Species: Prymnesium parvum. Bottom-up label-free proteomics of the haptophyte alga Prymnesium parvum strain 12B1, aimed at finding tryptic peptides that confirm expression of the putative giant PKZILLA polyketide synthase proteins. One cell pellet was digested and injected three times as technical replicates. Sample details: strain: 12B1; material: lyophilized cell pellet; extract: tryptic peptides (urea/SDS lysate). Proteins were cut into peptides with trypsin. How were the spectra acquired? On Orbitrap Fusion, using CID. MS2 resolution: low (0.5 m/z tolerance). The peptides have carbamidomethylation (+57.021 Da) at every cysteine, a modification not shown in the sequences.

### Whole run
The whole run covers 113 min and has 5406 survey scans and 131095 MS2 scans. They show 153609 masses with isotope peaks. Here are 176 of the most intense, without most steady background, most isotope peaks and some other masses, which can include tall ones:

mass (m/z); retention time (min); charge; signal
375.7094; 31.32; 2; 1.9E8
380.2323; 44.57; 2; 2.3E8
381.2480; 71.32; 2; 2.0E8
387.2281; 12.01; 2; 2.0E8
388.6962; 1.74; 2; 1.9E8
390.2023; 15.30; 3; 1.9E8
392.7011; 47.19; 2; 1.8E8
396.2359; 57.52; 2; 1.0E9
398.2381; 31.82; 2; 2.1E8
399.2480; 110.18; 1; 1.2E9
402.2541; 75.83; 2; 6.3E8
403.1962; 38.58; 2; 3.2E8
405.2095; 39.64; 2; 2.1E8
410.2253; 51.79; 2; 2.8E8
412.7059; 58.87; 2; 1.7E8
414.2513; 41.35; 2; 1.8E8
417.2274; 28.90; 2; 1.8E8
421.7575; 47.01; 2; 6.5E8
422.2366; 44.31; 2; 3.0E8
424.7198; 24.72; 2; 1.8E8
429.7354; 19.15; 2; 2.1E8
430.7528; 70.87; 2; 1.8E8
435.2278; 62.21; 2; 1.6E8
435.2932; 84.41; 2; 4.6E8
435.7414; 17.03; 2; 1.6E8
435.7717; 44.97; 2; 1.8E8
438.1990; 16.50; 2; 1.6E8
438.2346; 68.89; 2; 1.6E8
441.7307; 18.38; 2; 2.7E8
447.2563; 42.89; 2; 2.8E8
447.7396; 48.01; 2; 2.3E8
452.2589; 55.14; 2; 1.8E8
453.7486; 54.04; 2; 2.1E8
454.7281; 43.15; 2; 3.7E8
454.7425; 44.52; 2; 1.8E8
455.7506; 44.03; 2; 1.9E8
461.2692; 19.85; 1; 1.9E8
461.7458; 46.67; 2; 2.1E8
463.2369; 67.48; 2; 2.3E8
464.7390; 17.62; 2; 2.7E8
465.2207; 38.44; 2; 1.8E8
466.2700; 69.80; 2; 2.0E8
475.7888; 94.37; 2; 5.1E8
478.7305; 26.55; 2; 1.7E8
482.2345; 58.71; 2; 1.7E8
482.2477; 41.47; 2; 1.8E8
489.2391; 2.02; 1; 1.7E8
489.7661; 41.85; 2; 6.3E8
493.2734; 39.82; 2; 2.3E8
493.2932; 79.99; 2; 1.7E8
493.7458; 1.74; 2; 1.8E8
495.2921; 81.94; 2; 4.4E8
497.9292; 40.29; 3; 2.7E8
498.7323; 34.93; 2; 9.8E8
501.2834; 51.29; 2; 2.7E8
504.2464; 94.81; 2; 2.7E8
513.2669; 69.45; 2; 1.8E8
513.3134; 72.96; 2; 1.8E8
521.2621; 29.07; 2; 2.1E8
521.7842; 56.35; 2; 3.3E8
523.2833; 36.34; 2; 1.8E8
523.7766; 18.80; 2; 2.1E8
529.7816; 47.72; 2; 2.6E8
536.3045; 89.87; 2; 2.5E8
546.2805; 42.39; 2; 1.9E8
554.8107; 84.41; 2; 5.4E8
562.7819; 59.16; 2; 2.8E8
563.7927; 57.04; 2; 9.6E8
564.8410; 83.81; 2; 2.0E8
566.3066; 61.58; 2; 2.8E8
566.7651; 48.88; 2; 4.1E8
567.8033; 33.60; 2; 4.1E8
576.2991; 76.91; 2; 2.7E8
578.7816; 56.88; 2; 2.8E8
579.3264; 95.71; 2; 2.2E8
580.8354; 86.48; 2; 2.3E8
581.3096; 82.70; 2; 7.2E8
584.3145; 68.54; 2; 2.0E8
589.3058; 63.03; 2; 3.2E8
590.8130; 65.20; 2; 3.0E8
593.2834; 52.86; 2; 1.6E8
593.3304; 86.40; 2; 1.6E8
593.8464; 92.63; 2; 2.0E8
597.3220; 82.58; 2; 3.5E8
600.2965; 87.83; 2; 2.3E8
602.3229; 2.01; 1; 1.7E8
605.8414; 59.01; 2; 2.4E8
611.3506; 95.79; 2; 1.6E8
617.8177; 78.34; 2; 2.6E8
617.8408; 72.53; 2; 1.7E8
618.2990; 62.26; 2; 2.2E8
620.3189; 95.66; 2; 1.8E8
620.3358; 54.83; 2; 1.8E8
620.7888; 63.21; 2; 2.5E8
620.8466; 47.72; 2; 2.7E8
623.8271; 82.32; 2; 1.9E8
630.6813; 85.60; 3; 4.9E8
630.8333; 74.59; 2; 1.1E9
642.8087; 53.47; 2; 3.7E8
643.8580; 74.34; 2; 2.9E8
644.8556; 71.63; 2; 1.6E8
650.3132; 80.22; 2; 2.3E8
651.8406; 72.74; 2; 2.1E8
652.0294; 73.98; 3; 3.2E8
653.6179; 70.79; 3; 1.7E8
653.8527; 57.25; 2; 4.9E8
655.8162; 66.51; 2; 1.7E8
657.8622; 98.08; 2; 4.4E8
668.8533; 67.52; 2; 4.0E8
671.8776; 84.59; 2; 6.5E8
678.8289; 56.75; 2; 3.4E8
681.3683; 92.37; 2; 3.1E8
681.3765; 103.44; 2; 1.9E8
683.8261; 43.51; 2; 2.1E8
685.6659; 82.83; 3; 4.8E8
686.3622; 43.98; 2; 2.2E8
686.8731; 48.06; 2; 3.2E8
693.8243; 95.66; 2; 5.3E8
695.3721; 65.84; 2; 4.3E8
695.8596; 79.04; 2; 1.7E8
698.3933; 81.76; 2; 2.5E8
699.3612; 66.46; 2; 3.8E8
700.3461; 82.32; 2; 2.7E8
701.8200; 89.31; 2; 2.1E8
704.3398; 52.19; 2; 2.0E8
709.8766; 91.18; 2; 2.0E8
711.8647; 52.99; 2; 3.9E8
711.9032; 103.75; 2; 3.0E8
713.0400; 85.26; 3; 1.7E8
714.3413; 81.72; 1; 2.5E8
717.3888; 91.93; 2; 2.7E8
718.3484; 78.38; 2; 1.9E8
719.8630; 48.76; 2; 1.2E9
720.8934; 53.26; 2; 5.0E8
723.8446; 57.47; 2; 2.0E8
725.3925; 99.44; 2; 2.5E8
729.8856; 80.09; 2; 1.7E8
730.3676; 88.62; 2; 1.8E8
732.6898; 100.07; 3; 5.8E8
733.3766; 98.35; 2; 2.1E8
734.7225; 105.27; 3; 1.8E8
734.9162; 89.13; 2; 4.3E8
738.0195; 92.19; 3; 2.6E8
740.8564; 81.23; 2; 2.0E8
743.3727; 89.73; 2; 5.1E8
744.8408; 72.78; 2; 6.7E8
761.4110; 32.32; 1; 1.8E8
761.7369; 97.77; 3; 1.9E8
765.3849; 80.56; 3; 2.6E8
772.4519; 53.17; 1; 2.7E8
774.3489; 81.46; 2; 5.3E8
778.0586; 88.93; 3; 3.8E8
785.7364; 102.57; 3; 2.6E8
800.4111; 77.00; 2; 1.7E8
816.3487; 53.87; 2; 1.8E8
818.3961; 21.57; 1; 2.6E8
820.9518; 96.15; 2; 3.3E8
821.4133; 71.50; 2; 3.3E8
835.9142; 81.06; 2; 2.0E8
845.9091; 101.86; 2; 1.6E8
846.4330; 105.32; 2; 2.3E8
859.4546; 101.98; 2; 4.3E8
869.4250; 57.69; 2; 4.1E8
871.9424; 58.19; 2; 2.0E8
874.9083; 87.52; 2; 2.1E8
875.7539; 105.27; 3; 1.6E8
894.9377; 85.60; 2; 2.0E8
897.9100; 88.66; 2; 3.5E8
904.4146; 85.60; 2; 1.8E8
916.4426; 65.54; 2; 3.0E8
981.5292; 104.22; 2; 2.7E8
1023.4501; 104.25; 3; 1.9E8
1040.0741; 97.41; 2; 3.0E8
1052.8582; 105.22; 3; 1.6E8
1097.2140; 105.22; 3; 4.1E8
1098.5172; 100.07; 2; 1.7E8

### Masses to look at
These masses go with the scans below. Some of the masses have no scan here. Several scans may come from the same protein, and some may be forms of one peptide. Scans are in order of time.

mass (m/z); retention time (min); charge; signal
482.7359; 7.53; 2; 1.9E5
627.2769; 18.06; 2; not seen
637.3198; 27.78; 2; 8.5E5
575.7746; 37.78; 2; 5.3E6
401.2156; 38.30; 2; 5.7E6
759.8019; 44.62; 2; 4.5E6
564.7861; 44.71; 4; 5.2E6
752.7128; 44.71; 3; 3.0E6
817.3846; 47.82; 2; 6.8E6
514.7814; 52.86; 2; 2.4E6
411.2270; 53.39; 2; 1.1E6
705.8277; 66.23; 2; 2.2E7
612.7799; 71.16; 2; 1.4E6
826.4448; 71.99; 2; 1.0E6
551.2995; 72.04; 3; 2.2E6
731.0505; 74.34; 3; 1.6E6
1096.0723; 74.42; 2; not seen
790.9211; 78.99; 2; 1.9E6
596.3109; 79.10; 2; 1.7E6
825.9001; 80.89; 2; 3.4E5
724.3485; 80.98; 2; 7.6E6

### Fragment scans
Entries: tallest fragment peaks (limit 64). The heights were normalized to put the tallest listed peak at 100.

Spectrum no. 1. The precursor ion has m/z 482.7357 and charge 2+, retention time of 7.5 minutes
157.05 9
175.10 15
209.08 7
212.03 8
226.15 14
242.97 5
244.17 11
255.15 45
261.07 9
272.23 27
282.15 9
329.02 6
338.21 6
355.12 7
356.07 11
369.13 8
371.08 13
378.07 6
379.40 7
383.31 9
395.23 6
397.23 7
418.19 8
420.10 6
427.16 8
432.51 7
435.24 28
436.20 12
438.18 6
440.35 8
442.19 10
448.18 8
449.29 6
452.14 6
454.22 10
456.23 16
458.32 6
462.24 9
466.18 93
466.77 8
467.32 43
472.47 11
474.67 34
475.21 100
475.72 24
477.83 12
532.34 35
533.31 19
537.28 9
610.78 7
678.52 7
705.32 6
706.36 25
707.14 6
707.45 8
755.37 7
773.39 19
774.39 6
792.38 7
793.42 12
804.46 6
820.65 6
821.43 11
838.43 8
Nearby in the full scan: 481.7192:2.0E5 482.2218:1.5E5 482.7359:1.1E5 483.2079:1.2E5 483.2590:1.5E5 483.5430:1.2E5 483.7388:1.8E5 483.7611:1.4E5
Peptide candidates: unknown

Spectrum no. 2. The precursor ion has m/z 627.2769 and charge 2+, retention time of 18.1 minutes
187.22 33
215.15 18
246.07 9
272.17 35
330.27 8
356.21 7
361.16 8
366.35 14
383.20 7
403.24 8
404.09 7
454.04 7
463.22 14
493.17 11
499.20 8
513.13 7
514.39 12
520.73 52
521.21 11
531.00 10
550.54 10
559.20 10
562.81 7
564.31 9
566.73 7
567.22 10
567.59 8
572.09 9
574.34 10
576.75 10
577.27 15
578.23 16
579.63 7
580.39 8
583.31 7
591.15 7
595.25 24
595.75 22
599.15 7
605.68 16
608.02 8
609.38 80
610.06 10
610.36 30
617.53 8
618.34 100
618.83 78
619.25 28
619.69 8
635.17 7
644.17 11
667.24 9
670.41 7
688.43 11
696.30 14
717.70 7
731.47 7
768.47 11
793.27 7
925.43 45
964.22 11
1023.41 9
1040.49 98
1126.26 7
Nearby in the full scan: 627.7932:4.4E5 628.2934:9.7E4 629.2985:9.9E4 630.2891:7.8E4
Peptide candidates: no peptide assigned

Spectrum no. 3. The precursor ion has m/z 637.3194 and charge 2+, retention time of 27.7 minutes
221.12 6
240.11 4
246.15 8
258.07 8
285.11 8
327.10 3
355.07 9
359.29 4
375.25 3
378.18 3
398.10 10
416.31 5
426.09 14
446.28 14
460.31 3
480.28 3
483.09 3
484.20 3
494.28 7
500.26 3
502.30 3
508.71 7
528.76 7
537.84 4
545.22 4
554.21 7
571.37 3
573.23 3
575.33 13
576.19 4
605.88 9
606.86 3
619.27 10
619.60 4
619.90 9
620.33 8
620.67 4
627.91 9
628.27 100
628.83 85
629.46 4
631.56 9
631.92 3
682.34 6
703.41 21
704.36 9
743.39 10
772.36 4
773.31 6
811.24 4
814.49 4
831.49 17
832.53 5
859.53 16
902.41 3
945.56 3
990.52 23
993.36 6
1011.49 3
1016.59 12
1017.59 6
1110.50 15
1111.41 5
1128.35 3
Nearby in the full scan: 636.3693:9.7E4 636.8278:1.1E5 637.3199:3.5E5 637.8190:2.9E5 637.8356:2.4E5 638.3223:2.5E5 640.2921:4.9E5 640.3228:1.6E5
Peptide candidates:
1. QEGGAQQESLVK (0.99)
Explained peaks:
y2 246.15
y3 359.29
y4 446.28
y5 575.33
y6 703.41
y7 831.49
y7++ 416.31
y8 902.41
y9++ 480.28
y10 1016.59
b2 258.07
b6 571.37
y7-NH3 814.49
b2-H2O 240.11
b4-NH3 355.07
b5-NH3 426.09
b6-NH3 554.21
b7-NH3 682.34
b8-NH3 811.24
b10-NH3 1011.49
b11-NH3 1110.50
p-H2O++ 628.27
y5 isotope 576.19
y6 isotope 704.36
y7 isotope 832.53
y10 isotope 1017.59
b11-NH3 isotope 1111.41

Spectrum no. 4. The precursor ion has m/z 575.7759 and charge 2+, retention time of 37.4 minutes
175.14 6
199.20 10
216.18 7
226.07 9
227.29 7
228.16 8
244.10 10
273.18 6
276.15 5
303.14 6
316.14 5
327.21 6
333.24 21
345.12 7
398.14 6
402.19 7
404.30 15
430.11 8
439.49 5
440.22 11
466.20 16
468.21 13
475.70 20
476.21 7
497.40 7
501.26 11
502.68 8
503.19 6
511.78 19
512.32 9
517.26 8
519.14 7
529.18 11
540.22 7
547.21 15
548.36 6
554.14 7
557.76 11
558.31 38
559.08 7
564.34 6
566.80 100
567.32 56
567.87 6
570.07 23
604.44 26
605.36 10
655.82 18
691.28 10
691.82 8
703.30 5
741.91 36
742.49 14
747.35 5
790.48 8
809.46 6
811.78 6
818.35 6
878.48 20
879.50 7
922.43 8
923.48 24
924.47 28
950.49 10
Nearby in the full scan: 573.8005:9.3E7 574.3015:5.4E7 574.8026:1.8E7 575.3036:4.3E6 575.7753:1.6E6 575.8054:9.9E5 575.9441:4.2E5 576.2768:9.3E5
Peptide candidates:
1. AECSVSLAGTR (0.99)
Explained peaks:
y1 175.14
y2 276.15
y3 333.24
y4 404.30
y5 517.26
y6 604.44
y8 790.48
y9 950.49
y9++ 475.70
b5 547.21
b7 747.35
b8 818.35
y3-NH3 316.14
b4-H2O 430.11
b5-H2O 529.18
p-H2O++ 566.80
b5 isotope 548.36
y6 isotope 605.36

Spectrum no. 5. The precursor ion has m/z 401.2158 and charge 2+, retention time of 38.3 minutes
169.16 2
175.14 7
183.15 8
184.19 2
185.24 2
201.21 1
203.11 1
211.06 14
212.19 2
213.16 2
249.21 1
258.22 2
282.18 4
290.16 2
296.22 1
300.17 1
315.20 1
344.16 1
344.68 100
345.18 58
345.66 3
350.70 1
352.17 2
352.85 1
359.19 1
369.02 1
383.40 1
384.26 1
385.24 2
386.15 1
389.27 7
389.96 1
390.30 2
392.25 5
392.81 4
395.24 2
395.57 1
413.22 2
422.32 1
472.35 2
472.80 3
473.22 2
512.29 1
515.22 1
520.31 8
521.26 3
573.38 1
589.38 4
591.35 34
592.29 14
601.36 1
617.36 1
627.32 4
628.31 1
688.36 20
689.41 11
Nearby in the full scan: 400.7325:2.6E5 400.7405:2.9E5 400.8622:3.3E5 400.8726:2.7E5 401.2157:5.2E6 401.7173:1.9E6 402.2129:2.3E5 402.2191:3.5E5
Peptide candidates:
1. IPAMVDR (0.99)
Explained peaks:
y1 175.14
y3 389.27
y4 520.31
y5 591.35
y6 688.36
y6++ 344.68
b2 211.06
b3 282.18
b6 627.32
a2 183.15
p-H2O++ 392.25
y4 isotope 521.26
y5 isotope 592.29
b6 isotope 628.31
y6 isotope 689.41

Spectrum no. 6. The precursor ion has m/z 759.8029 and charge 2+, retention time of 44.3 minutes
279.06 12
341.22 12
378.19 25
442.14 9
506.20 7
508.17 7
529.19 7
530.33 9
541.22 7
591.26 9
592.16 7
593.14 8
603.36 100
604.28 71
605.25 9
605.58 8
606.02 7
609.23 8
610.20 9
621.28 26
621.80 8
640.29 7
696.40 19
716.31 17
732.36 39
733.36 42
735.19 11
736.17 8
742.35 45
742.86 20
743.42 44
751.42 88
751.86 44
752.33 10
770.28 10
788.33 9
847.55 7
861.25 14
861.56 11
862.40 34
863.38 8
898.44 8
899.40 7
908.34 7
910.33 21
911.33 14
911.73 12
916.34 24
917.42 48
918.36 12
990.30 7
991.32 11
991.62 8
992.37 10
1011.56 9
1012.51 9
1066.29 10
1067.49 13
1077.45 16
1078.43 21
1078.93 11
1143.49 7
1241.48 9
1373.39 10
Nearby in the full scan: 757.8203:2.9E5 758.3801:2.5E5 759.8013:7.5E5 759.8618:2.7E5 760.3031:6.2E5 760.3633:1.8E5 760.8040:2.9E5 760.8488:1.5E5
Peptide candidates:
1. YDYSEEEPQCAK (0.99)
Explained peaks:
y3 378.19
y4 506.20
y5 603.36
y6 732.36
y7 861.25
y8 990.30
y9 1077.45
b2 279.06
b3 442.14
b4 529.19
b7 916.34
b5-H2O 640.29

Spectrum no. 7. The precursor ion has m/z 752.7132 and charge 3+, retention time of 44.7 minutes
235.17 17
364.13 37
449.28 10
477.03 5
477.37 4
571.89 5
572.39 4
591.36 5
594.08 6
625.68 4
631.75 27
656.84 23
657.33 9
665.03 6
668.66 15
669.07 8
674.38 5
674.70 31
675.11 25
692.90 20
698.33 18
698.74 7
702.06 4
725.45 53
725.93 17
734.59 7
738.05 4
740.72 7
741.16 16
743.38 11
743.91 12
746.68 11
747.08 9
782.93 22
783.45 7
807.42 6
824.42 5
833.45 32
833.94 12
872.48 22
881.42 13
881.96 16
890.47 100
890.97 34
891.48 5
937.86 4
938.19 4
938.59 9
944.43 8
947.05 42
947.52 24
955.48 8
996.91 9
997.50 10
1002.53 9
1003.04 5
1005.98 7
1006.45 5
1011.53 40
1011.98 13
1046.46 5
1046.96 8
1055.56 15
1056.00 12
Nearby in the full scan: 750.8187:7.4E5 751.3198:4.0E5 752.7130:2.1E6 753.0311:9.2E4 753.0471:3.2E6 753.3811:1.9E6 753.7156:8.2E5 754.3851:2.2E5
Peptide candidates:
1. YAEINTDHGLNRPTAGAQTVK (0.99)
Explained peaks:
y9 872.48
y11++ 571.89
y13++ 656.84
y14++ 725.45
y16++ 833.45
y17++ 890.47
y18++ 947.05
y19++ 1011.53
b2 235.17
b3 364.13
b4 477.37
b5 591.36
b7 807.42
b8 944.43
b12++ 692.90
b18++ 955.48
b19++ 1005.98
b20++ 1055.56
a4 449.28
y7 or y19+++ 674.70
y15++ or b14-H2O++ 782.93
p-H2O+++ 747.08

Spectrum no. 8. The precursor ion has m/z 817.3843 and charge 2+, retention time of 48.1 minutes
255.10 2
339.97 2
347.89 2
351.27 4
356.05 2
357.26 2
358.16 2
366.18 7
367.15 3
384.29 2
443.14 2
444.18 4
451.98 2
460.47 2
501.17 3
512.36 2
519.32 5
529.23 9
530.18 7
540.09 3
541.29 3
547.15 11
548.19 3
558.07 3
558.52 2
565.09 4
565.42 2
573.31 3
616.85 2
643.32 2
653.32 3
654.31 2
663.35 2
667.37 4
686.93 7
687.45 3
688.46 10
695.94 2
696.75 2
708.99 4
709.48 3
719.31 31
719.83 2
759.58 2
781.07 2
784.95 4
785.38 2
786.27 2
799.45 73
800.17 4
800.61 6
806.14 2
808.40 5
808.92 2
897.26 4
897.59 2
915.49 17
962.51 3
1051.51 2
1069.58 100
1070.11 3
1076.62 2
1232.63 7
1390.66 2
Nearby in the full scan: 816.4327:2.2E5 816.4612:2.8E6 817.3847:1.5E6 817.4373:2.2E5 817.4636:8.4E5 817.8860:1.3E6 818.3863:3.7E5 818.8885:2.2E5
Peptide candidates:
1. ENGTYPGPVPGETSTK (0.90)
Explained peaks:
y11 1069.58
y12 1232.63
y12++ 616.85
y13++ 667.37
b5-H2O 547.15
b8-NH3 799.45
b7 or y7 719.31
y9 or b9 915.49
p-H2O++ 808.40

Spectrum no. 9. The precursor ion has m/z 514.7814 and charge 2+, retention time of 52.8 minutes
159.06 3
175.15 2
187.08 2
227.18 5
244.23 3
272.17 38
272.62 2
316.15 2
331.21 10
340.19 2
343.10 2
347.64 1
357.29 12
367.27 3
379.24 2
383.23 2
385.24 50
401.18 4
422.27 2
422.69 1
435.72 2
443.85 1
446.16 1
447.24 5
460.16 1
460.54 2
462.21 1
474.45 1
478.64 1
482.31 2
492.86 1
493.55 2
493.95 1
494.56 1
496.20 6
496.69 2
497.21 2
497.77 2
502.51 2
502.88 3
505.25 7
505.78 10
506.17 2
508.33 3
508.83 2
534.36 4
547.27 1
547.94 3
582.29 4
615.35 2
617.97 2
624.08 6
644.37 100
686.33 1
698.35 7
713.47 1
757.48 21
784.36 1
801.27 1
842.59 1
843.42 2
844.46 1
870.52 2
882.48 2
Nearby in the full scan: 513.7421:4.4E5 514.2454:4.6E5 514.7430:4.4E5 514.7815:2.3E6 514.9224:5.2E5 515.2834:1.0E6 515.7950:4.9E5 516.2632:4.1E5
Peptide candidates:
1. TGLLPTDPSK (0.99)
Explained peaks:
y3 331.21
y6 644.37
y7 757.48
y8 870.52
b2 159.06
b3 272.17
b4 385.24
b7 698.35
b4-H2O 367.27
a3 244.23
a4 357.29
p-H2O++ 505.78

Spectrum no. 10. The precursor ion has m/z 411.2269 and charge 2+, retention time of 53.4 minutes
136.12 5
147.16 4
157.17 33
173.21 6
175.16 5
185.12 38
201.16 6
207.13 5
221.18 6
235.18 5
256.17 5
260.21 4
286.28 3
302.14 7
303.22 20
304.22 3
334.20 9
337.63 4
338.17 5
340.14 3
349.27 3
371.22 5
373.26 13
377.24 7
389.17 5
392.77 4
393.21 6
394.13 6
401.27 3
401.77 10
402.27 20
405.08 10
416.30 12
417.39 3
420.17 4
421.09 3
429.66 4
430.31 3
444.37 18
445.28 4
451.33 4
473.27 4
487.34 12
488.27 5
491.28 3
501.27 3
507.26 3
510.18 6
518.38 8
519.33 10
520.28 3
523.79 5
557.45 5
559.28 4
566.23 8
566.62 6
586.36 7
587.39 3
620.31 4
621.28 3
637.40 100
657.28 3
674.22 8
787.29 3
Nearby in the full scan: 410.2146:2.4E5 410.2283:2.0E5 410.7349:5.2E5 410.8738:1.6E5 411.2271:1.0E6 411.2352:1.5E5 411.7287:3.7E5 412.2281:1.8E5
Peptide candidates:
1. AIADLYR (0.95)
Explained peaks:
y1 175.16
y2 338.17
y3 451.33
y4 566.23
y5 637.40
b2 185.12
b3 256.17
b4 371.22
y5-NH3 620.31
a2 157.17
p-H2O++ 402.27
Y immonium 136.12

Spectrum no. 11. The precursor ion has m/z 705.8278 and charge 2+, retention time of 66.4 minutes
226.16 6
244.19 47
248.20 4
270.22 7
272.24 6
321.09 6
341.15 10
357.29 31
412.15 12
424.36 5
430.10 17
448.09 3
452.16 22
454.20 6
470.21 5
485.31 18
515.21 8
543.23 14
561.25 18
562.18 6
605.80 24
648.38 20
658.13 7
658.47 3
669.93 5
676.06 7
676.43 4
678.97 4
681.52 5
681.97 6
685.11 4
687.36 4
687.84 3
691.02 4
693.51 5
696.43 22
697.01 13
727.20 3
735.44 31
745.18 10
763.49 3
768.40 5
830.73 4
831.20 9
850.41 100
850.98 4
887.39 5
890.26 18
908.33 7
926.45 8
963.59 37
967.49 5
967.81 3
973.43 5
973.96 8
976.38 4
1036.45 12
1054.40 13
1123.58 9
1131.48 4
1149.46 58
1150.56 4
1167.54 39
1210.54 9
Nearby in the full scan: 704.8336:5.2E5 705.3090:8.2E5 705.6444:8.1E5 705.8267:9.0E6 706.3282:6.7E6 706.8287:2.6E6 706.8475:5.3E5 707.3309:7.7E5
Peptide candidates:
1. EASCIDSYQLPK (0.99)
Explained peaks:
y2 244.19
y3 357.29
y4 485.31
y5 648.38
y6 735.44
y7 850.41
y8 963.59
y9 1123.58
y10 1210.54
y10++ 605.80
b4 448.09
b5 561.25
b8 926.45
b9 1054.40
b10 1167.54
y2-H2O 226.16
b3-H2O 270.22
b4-H2O 430.10
b5-H2O 543.23
b8-H2O 908.33
b9-H2O 1036.45
b10-H2O 1149.46
p-H2O++ 697.01
b5 isotope 562.18

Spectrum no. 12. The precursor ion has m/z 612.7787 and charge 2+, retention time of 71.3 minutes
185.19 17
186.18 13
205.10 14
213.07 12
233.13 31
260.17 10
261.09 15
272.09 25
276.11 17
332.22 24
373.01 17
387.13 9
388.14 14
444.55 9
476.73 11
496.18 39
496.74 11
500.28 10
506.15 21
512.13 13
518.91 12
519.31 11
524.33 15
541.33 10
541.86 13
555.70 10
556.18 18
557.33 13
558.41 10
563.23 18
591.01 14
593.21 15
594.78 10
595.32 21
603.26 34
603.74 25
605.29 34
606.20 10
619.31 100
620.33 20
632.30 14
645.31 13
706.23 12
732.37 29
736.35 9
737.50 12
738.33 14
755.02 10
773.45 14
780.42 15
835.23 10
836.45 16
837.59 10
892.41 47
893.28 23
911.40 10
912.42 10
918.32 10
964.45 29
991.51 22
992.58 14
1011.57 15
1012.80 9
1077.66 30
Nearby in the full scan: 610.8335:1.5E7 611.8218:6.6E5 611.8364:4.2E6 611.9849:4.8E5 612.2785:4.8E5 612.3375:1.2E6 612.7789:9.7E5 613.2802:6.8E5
Peptide candidates:
1. IFEELEECR (0.90)
Explained peaks:
y4 593.21
y5 706.23
y6 835.23
y7 964.45
y8++ 556.18
b2 261.09
b4 519.31
b5 632.30
a2 233.13
p-H2O++ 603.74

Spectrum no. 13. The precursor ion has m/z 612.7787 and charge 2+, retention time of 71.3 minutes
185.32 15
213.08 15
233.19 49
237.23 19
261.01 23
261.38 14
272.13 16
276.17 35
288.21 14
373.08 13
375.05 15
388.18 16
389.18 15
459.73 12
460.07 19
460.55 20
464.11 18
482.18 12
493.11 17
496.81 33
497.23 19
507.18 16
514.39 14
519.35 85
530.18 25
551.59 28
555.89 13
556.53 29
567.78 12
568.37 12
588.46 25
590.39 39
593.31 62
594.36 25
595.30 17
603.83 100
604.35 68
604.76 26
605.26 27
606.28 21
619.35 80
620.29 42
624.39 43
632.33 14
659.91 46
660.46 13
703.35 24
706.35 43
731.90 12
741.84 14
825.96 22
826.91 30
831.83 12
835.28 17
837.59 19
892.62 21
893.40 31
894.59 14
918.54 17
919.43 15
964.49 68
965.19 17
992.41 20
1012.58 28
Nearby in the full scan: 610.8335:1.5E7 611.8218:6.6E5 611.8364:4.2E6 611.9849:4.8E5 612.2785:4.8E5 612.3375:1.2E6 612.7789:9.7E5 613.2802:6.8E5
Same precursor as scan 12 and at about the same time. Shared peaks include that scan's b2, b4, b5, y4, y5, y6, y7 and y8++.
Peptide candidates:
1. IFEELEECR (0.99)
Explained peaks:
y3 464.11
y4 593.31
y5 706.35
y6 835.28
y7 964.49
y8++ 556.53
b2 261.38
b4 519.35
b5 632.33
a2 233.19
p-H2O++ 603.83
y4 isotope 594.36

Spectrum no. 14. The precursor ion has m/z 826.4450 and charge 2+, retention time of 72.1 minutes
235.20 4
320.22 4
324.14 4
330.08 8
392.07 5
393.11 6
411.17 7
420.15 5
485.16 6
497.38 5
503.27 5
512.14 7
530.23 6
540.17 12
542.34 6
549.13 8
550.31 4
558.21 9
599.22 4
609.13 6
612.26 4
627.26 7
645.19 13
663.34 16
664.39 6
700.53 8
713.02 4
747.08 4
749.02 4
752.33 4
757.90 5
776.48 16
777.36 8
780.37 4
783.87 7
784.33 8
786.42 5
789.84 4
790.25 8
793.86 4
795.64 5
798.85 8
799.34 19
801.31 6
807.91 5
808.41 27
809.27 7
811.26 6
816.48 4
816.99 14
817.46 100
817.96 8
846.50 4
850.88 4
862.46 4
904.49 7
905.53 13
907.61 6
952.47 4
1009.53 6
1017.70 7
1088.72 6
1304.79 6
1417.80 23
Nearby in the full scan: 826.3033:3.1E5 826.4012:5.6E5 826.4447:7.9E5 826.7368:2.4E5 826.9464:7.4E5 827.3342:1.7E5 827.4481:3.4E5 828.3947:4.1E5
Peptide candidates:
1. HPLQLYSLGTPNGVR (0.99)
Explained peaks:
y5 542.34
y13 1417.80
y14++ 757.90
b2 235.20
b6 752.33
b8 952.47
b9 1009.53
b3-H2O 330.08
a3 320.22
y7 or y13-H2O++ 700.53
p-H2O++ 817.46

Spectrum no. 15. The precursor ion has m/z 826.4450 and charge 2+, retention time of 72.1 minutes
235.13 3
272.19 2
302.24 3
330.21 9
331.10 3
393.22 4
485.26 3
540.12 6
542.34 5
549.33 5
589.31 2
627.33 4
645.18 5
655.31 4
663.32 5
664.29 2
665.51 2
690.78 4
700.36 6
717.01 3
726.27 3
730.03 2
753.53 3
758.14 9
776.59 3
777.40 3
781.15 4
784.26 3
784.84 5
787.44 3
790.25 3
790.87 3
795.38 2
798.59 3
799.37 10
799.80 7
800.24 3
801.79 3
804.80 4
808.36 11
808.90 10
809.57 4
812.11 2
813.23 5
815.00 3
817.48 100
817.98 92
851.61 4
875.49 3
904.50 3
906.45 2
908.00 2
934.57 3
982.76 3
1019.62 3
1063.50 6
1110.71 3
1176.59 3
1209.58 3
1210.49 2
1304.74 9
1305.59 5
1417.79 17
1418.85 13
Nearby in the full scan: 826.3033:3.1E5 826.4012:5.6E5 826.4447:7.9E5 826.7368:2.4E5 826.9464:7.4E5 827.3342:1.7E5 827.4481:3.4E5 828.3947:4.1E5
Same precursor as scan 14 and at about the same time. Recurring here: that scan's b2, y5, y13 and y14++.
Peptide candidates:
1. HPLQLYSLGTPNGVR (0.99)
Explained peaks:
y5 542.34
y7 700.36
y10 1063.50
y11 1176.59
y12 1304.74
y13 1417.79
y14++ 758.14
b2 235.13
b5 589.31
b10 1110.71
y8-H2O 795.38
b3-H2O 330.21
b8-H2O 934.57
p-H2O++ 817.48
y12 isotope 1305.59
y13 isotope 1418.85

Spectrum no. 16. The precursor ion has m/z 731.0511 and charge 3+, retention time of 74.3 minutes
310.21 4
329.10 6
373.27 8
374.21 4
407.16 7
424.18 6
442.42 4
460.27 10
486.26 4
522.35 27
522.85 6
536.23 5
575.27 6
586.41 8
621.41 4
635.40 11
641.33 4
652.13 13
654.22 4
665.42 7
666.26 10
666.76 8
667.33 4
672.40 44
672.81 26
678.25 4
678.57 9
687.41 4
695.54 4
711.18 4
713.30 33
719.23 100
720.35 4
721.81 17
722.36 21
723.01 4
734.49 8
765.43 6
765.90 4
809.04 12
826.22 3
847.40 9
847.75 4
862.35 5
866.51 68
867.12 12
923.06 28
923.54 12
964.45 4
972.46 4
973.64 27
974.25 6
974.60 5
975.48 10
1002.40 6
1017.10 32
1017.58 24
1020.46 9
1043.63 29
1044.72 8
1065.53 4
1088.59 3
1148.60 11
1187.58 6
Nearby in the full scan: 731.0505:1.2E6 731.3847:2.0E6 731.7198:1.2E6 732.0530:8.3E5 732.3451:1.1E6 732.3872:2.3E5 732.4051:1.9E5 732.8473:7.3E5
Peptide candidates:
1. ASSTLDSAESAKPVIVVEPYK (0.99)
Explained peaks:
y2 310.21
y3 407.16
y4 536.23
y5 635.40
y6 734.49
y7 847.40
y9 1043.63
y9++ 522.35
y10++ 586.41
y12++ 665.42
y14++ 765.43
y15++ 809.04
y16++ 866.51
y17++ 923.06
y18++ 973.64
y19++ 1017.10
y19+++ 678.57
b5 460.27
b6 575.27
b9 862.35
b11 1020.46
b12 1148.60
b14++ 672.81
b4-H2O 329.10
y9 isotope 1044.72

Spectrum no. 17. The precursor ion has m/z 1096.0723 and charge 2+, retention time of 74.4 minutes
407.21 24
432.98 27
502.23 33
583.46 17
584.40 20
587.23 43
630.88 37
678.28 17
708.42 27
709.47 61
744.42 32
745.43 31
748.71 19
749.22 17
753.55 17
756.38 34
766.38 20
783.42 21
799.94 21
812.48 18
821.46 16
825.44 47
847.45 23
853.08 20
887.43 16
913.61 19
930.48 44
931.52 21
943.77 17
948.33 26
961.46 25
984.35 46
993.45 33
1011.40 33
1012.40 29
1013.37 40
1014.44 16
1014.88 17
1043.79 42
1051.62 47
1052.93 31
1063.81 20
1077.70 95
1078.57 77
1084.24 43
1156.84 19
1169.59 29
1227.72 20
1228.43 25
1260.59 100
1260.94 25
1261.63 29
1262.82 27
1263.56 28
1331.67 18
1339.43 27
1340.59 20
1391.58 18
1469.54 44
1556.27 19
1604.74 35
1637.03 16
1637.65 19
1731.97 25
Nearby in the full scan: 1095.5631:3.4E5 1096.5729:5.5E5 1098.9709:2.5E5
Same neutral mass as scan 16, at another charge and at about the same time. Recurring here: scan 16's y3, y7 and y9.
Peptide candidates:
1. ASSTLDSAESAKPVIVVEPYK (0.55)
Explained peaks:
y3 407.21
y7 847.45
y9 1043.79
y16 1731.97
b13-H2O 1227.72
b13-NH3 1228.43

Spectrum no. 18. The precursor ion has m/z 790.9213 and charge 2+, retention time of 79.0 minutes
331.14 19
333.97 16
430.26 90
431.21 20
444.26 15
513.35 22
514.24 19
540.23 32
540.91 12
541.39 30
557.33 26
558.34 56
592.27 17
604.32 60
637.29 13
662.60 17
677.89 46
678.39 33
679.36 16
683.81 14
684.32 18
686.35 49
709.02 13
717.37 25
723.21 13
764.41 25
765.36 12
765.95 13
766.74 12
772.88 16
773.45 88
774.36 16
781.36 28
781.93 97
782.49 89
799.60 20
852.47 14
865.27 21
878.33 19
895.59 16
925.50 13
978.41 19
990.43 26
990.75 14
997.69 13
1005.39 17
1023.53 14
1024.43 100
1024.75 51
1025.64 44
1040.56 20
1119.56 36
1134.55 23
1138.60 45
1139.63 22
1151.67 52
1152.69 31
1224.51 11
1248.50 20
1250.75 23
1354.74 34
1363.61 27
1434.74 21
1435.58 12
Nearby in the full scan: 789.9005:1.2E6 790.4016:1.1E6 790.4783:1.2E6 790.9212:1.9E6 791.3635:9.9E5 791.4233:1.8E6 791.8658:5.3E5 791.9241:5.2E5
Peptide candidates:
1. LLSENPQLQQPWK (0.99)
Explained peaks:
y3 430.26
y4 558.34
y5 686.35
y6 799.60
y8 1024.43
y9 1138.60
y11 1354.74
y11++ 677.89
b5 557.33
b8 895.59
b9 1023.53
b10 1151.67
b12 1434.74
b6-NH3 637.29
b7-H2O 764.41
b10-NH3 1134.55
y4-H2O or b5-NH3 540.23
p-H2O++ 781.93
y3 isotope 431.21
y9 isotope 1139.63
b10 isotope 1152.69
b12 isotope 1435.58

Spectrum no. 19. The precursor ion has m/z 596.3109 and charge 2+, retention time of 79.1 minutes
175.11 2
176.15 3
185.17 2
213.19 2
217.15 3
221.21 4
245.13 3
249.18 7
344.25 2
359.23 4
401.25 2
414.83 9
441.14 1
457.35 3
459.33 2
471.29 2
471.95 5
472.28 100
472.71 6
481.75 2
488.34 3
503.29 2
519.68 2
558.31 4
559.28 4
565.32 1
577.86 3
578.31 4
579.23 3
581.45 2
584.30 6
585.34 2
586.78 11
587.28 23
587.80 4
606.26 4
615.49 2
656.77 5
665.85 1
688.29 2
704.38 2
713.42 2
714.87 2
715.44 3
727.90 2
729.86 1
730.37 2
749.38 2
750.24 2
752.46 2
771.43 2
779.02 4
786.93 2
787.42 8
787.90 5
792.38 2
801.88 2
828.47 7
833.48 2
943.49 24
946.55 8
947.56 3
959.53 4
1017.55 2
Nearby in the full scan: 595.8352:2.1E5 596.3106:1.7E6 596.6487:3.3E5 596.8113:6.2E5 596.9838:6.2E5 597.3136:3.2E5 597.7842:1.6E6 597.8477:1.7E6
Peptide candidates:
1. FTPMQVEALR (0.99)
Explained peaks:
y3 359.23
y4 488.34
y6 715.44
y8 943.49
y8++ 472.28
b2 249.18
y7-H2O 828.47
y7-H2O++ 414.83
a2 221.21

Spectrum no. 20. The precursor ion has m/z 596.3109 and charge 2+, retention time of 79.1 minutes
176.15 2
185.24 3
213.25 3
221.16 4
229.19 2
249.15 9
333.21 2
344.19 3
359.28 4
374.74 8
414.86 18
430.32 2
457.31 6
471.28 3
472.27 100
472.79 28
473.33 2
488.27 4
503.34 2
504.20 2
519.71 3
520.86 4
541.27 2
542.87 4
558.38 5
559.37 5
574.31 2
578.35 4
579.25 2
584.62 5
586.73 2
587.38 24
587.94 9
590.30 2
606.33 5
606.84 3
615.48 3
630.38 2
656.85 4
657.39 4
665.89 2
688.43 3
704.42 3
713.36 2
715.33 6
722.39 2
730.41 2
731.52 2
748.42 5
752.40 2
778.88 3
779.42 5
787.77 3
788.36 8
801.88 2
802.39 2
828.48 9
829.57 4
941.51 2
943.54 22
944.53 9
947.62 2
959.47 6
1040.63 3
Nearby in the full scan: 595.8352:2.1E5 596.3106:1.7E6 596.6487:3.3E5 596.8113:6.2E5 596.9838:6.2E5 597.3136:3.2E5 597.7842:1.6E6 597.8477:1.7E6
Same precursor as scan 19 and at about the same time. Recurring here: scan 19's b2, y3, y4, y6, y8 and y8++.
Peptide candidates:
1. FTPMQVEALR (0.99)
Explained peaks:
y3 359.28
y4 488.27
y6 715.33
y8 943.54
y8++ 472.27
b2 249.15
b6 704.42
y4-NH3 471.28
y7-H2O 828.48
y7-H2O++ 414.86
a2 221.16
y8 isotope 944.53

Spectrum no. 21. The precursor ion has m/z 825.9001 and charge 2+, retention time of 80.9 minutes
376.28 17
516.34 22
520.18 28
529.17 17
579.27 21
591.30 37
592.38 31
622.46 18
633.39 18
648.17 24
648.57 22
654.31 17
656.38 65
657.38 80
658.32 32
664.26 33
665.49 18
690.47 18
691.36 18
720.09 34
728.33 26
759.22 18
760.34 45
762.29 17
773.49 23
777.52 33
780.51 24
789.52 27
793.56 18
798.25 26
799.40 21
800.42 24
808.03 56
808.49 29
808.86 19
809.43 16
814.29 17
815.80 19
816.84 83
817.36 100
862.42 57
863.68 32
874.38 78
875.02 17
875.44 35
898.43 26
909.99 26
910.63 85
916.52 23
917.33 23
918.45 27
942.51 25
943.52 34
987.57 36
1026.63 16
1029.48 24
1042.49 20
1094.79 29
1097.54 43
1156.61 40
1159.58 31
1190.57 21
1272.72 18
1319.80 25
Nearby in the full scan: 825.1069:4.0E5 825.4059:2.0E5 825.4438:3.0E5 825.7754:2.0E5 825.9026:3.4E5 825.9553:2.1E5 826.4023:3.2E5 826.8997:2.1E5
Peptide candidates:
1. YTNLGDLPSVATEDR (0.99)
Explained peaks:
y4 520.18
y5 591.30
y6 690.47
y7 777.52
y8 874.38
y9 987.57
y11 1159.58
y12 1272.72
b6 664.26
b9-H2O 943.52
b10-H2O 1042.49
p-H2O++ 817.36

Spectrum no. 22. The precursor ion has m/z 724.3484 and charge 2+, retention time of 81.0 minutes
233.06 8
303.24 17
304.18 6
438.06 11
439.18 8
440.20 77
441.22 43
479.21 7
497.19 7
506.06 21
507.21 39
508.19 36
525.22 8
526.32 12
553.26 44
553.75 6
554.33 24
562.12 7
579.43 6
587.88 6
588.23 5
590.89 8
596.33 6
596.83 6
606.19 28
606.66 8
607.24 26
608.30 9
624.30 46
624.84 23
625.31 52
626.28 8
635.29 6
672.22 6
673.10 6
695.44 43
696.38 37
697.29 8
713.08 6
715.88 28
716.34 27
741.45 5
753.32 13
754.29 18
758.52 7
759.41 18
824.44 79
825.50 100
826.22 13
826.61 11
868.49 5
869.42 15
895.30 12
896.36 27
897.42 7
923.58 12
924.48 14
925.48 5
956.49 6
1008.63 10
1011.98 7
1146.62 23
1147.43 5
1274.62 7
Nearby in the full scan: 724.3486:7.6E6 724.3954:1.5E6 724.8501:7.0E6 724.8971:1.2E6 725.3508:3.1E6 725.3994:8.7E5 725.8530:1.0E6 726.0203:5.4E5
Peptide candidates:
1. (pyro)-QYYSVEAAIHQR (0.99)
Explained peaks:
y2 303.24
y3 440.20
y4 553.26
y6 695.44
y7 824.44
y8 923.58
y9++ 506.06
b3 438.06
b4 525.22
b6 753.32
b8 895.30
b9 1008.63
b4-H2O 507.21
b5-H2O 606.19
a4 497.19
a5 596.33
b5 or y5 624.30

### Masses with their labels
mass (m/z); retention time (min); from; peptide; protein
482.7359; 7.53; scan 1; unknown; -
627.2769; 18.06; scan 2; unknown; -
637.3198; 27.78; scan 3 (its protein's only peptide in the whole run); QEGGAQQESLVK; Uncharacterized protein (A0AB34JGB2) (rests on one peptide)
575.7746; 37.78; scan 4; AECSVSLAGTR; Intron-binding protein aquarius (A0AB34IEC0)
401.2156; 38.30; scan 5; IPAMVDR; Glutathione transferase (A0AB34J249)
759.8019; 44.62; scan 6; YDYSEEEPQCAK; Cytochrome c oxidase subunit (A0AB34K2J6)
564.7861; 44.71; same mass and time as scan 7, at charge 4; YAEINTDHGLNRPTAGAQTVK; Glutathione transferase (A0AB34J249)
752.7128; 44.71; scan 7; YAEINTDHGLNRPTAGAQTVK; Glutathione transferase (A0AB34J249)
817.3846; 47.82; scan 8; ENGTYPGPVPGETSTK; Cytochrome c oxidase subunit (A0AB34K2J6)
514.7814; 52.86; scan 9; TGLLPTDPSK; Glutathione transferase (A0AB34J249)
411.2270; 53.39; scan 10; AIADLYR; Intron-binding protein aquarius (A0AB34IEC0)
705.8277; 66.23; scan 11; EASCIDSYQLPK; 40S ribosomal protein S26 (A0AB34K530)
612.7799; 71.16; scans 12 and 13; IFEELEECR; Intron-binding protein aquarius (A0AB34IEC0)
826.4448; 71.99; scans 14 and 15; HPLQLYSLGTPNGVR; Glutathione transferase (A0AB34J249)
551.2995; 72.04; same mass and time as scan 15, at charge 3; HPLQLYSLGTPNGVR; Glutathione transferase (A0AB34J249)
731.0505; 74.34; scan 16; ASSTLDSAESAKPVIVVEPYK; Intron-binding protein aquarius (A0AB34IEC0)
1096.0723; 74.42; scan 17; ASSTLDSAESAKPVIVVEPYK (uncertain); Intron-binding protein aquarius (A0AB34IEC0), if the peptide is right
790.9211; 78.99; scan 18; LLSENPQLQQPWK; Intron-binding protein aquarius (A0AB34IEC0)
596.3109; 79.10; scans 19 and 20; FTPMQVEALR; Intron-binding protein aquarius (A0AB34IEC0)
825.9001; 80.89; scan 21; YTNLGDLPSVATEDR; Intron-binding protein aquarius (A0AB34IEC0)
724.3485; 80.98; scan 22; (pyro)-QYYSVEAAIHQR; 40S ribosomal protein S26 (A0AB34K530)

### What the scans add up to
- Scans 4, 10, 12, 13, 16, 18, 19, 20 and 21: 7 peptides of Intron-binding protein aquarius (AB1Y20_013823, A0AB34IEC0). These scans cover residues 250-262, 607-617, 832-852, 871-880, 1071-1079, 1211-1217 and 1220-1234 of its 1479 residues. Scan 17 may belong here too.
- Scans 5, 7, 9, 14 and 15: 4 peptides of Glutathione transferase (AB1Y20_006042, A0AB34J249). These scans cover residues 38-58, 65-79, 121-127 and 152-161 of its 315 residues.
- Scans 6 and 8: 2 peptides of Cytochrome c oxidase subunit (AB1Y20_015813, A0AB34K2J6). These scans cover residues 37-48 and 70-85 of its 88 residues.
- Scans 11 and 22: 2 peptides of 40S ribosomal protein S26 (AB1Y20_000551, A0AB34K530). These scans cover residues 87-98 and 103-114 of its 152 residues.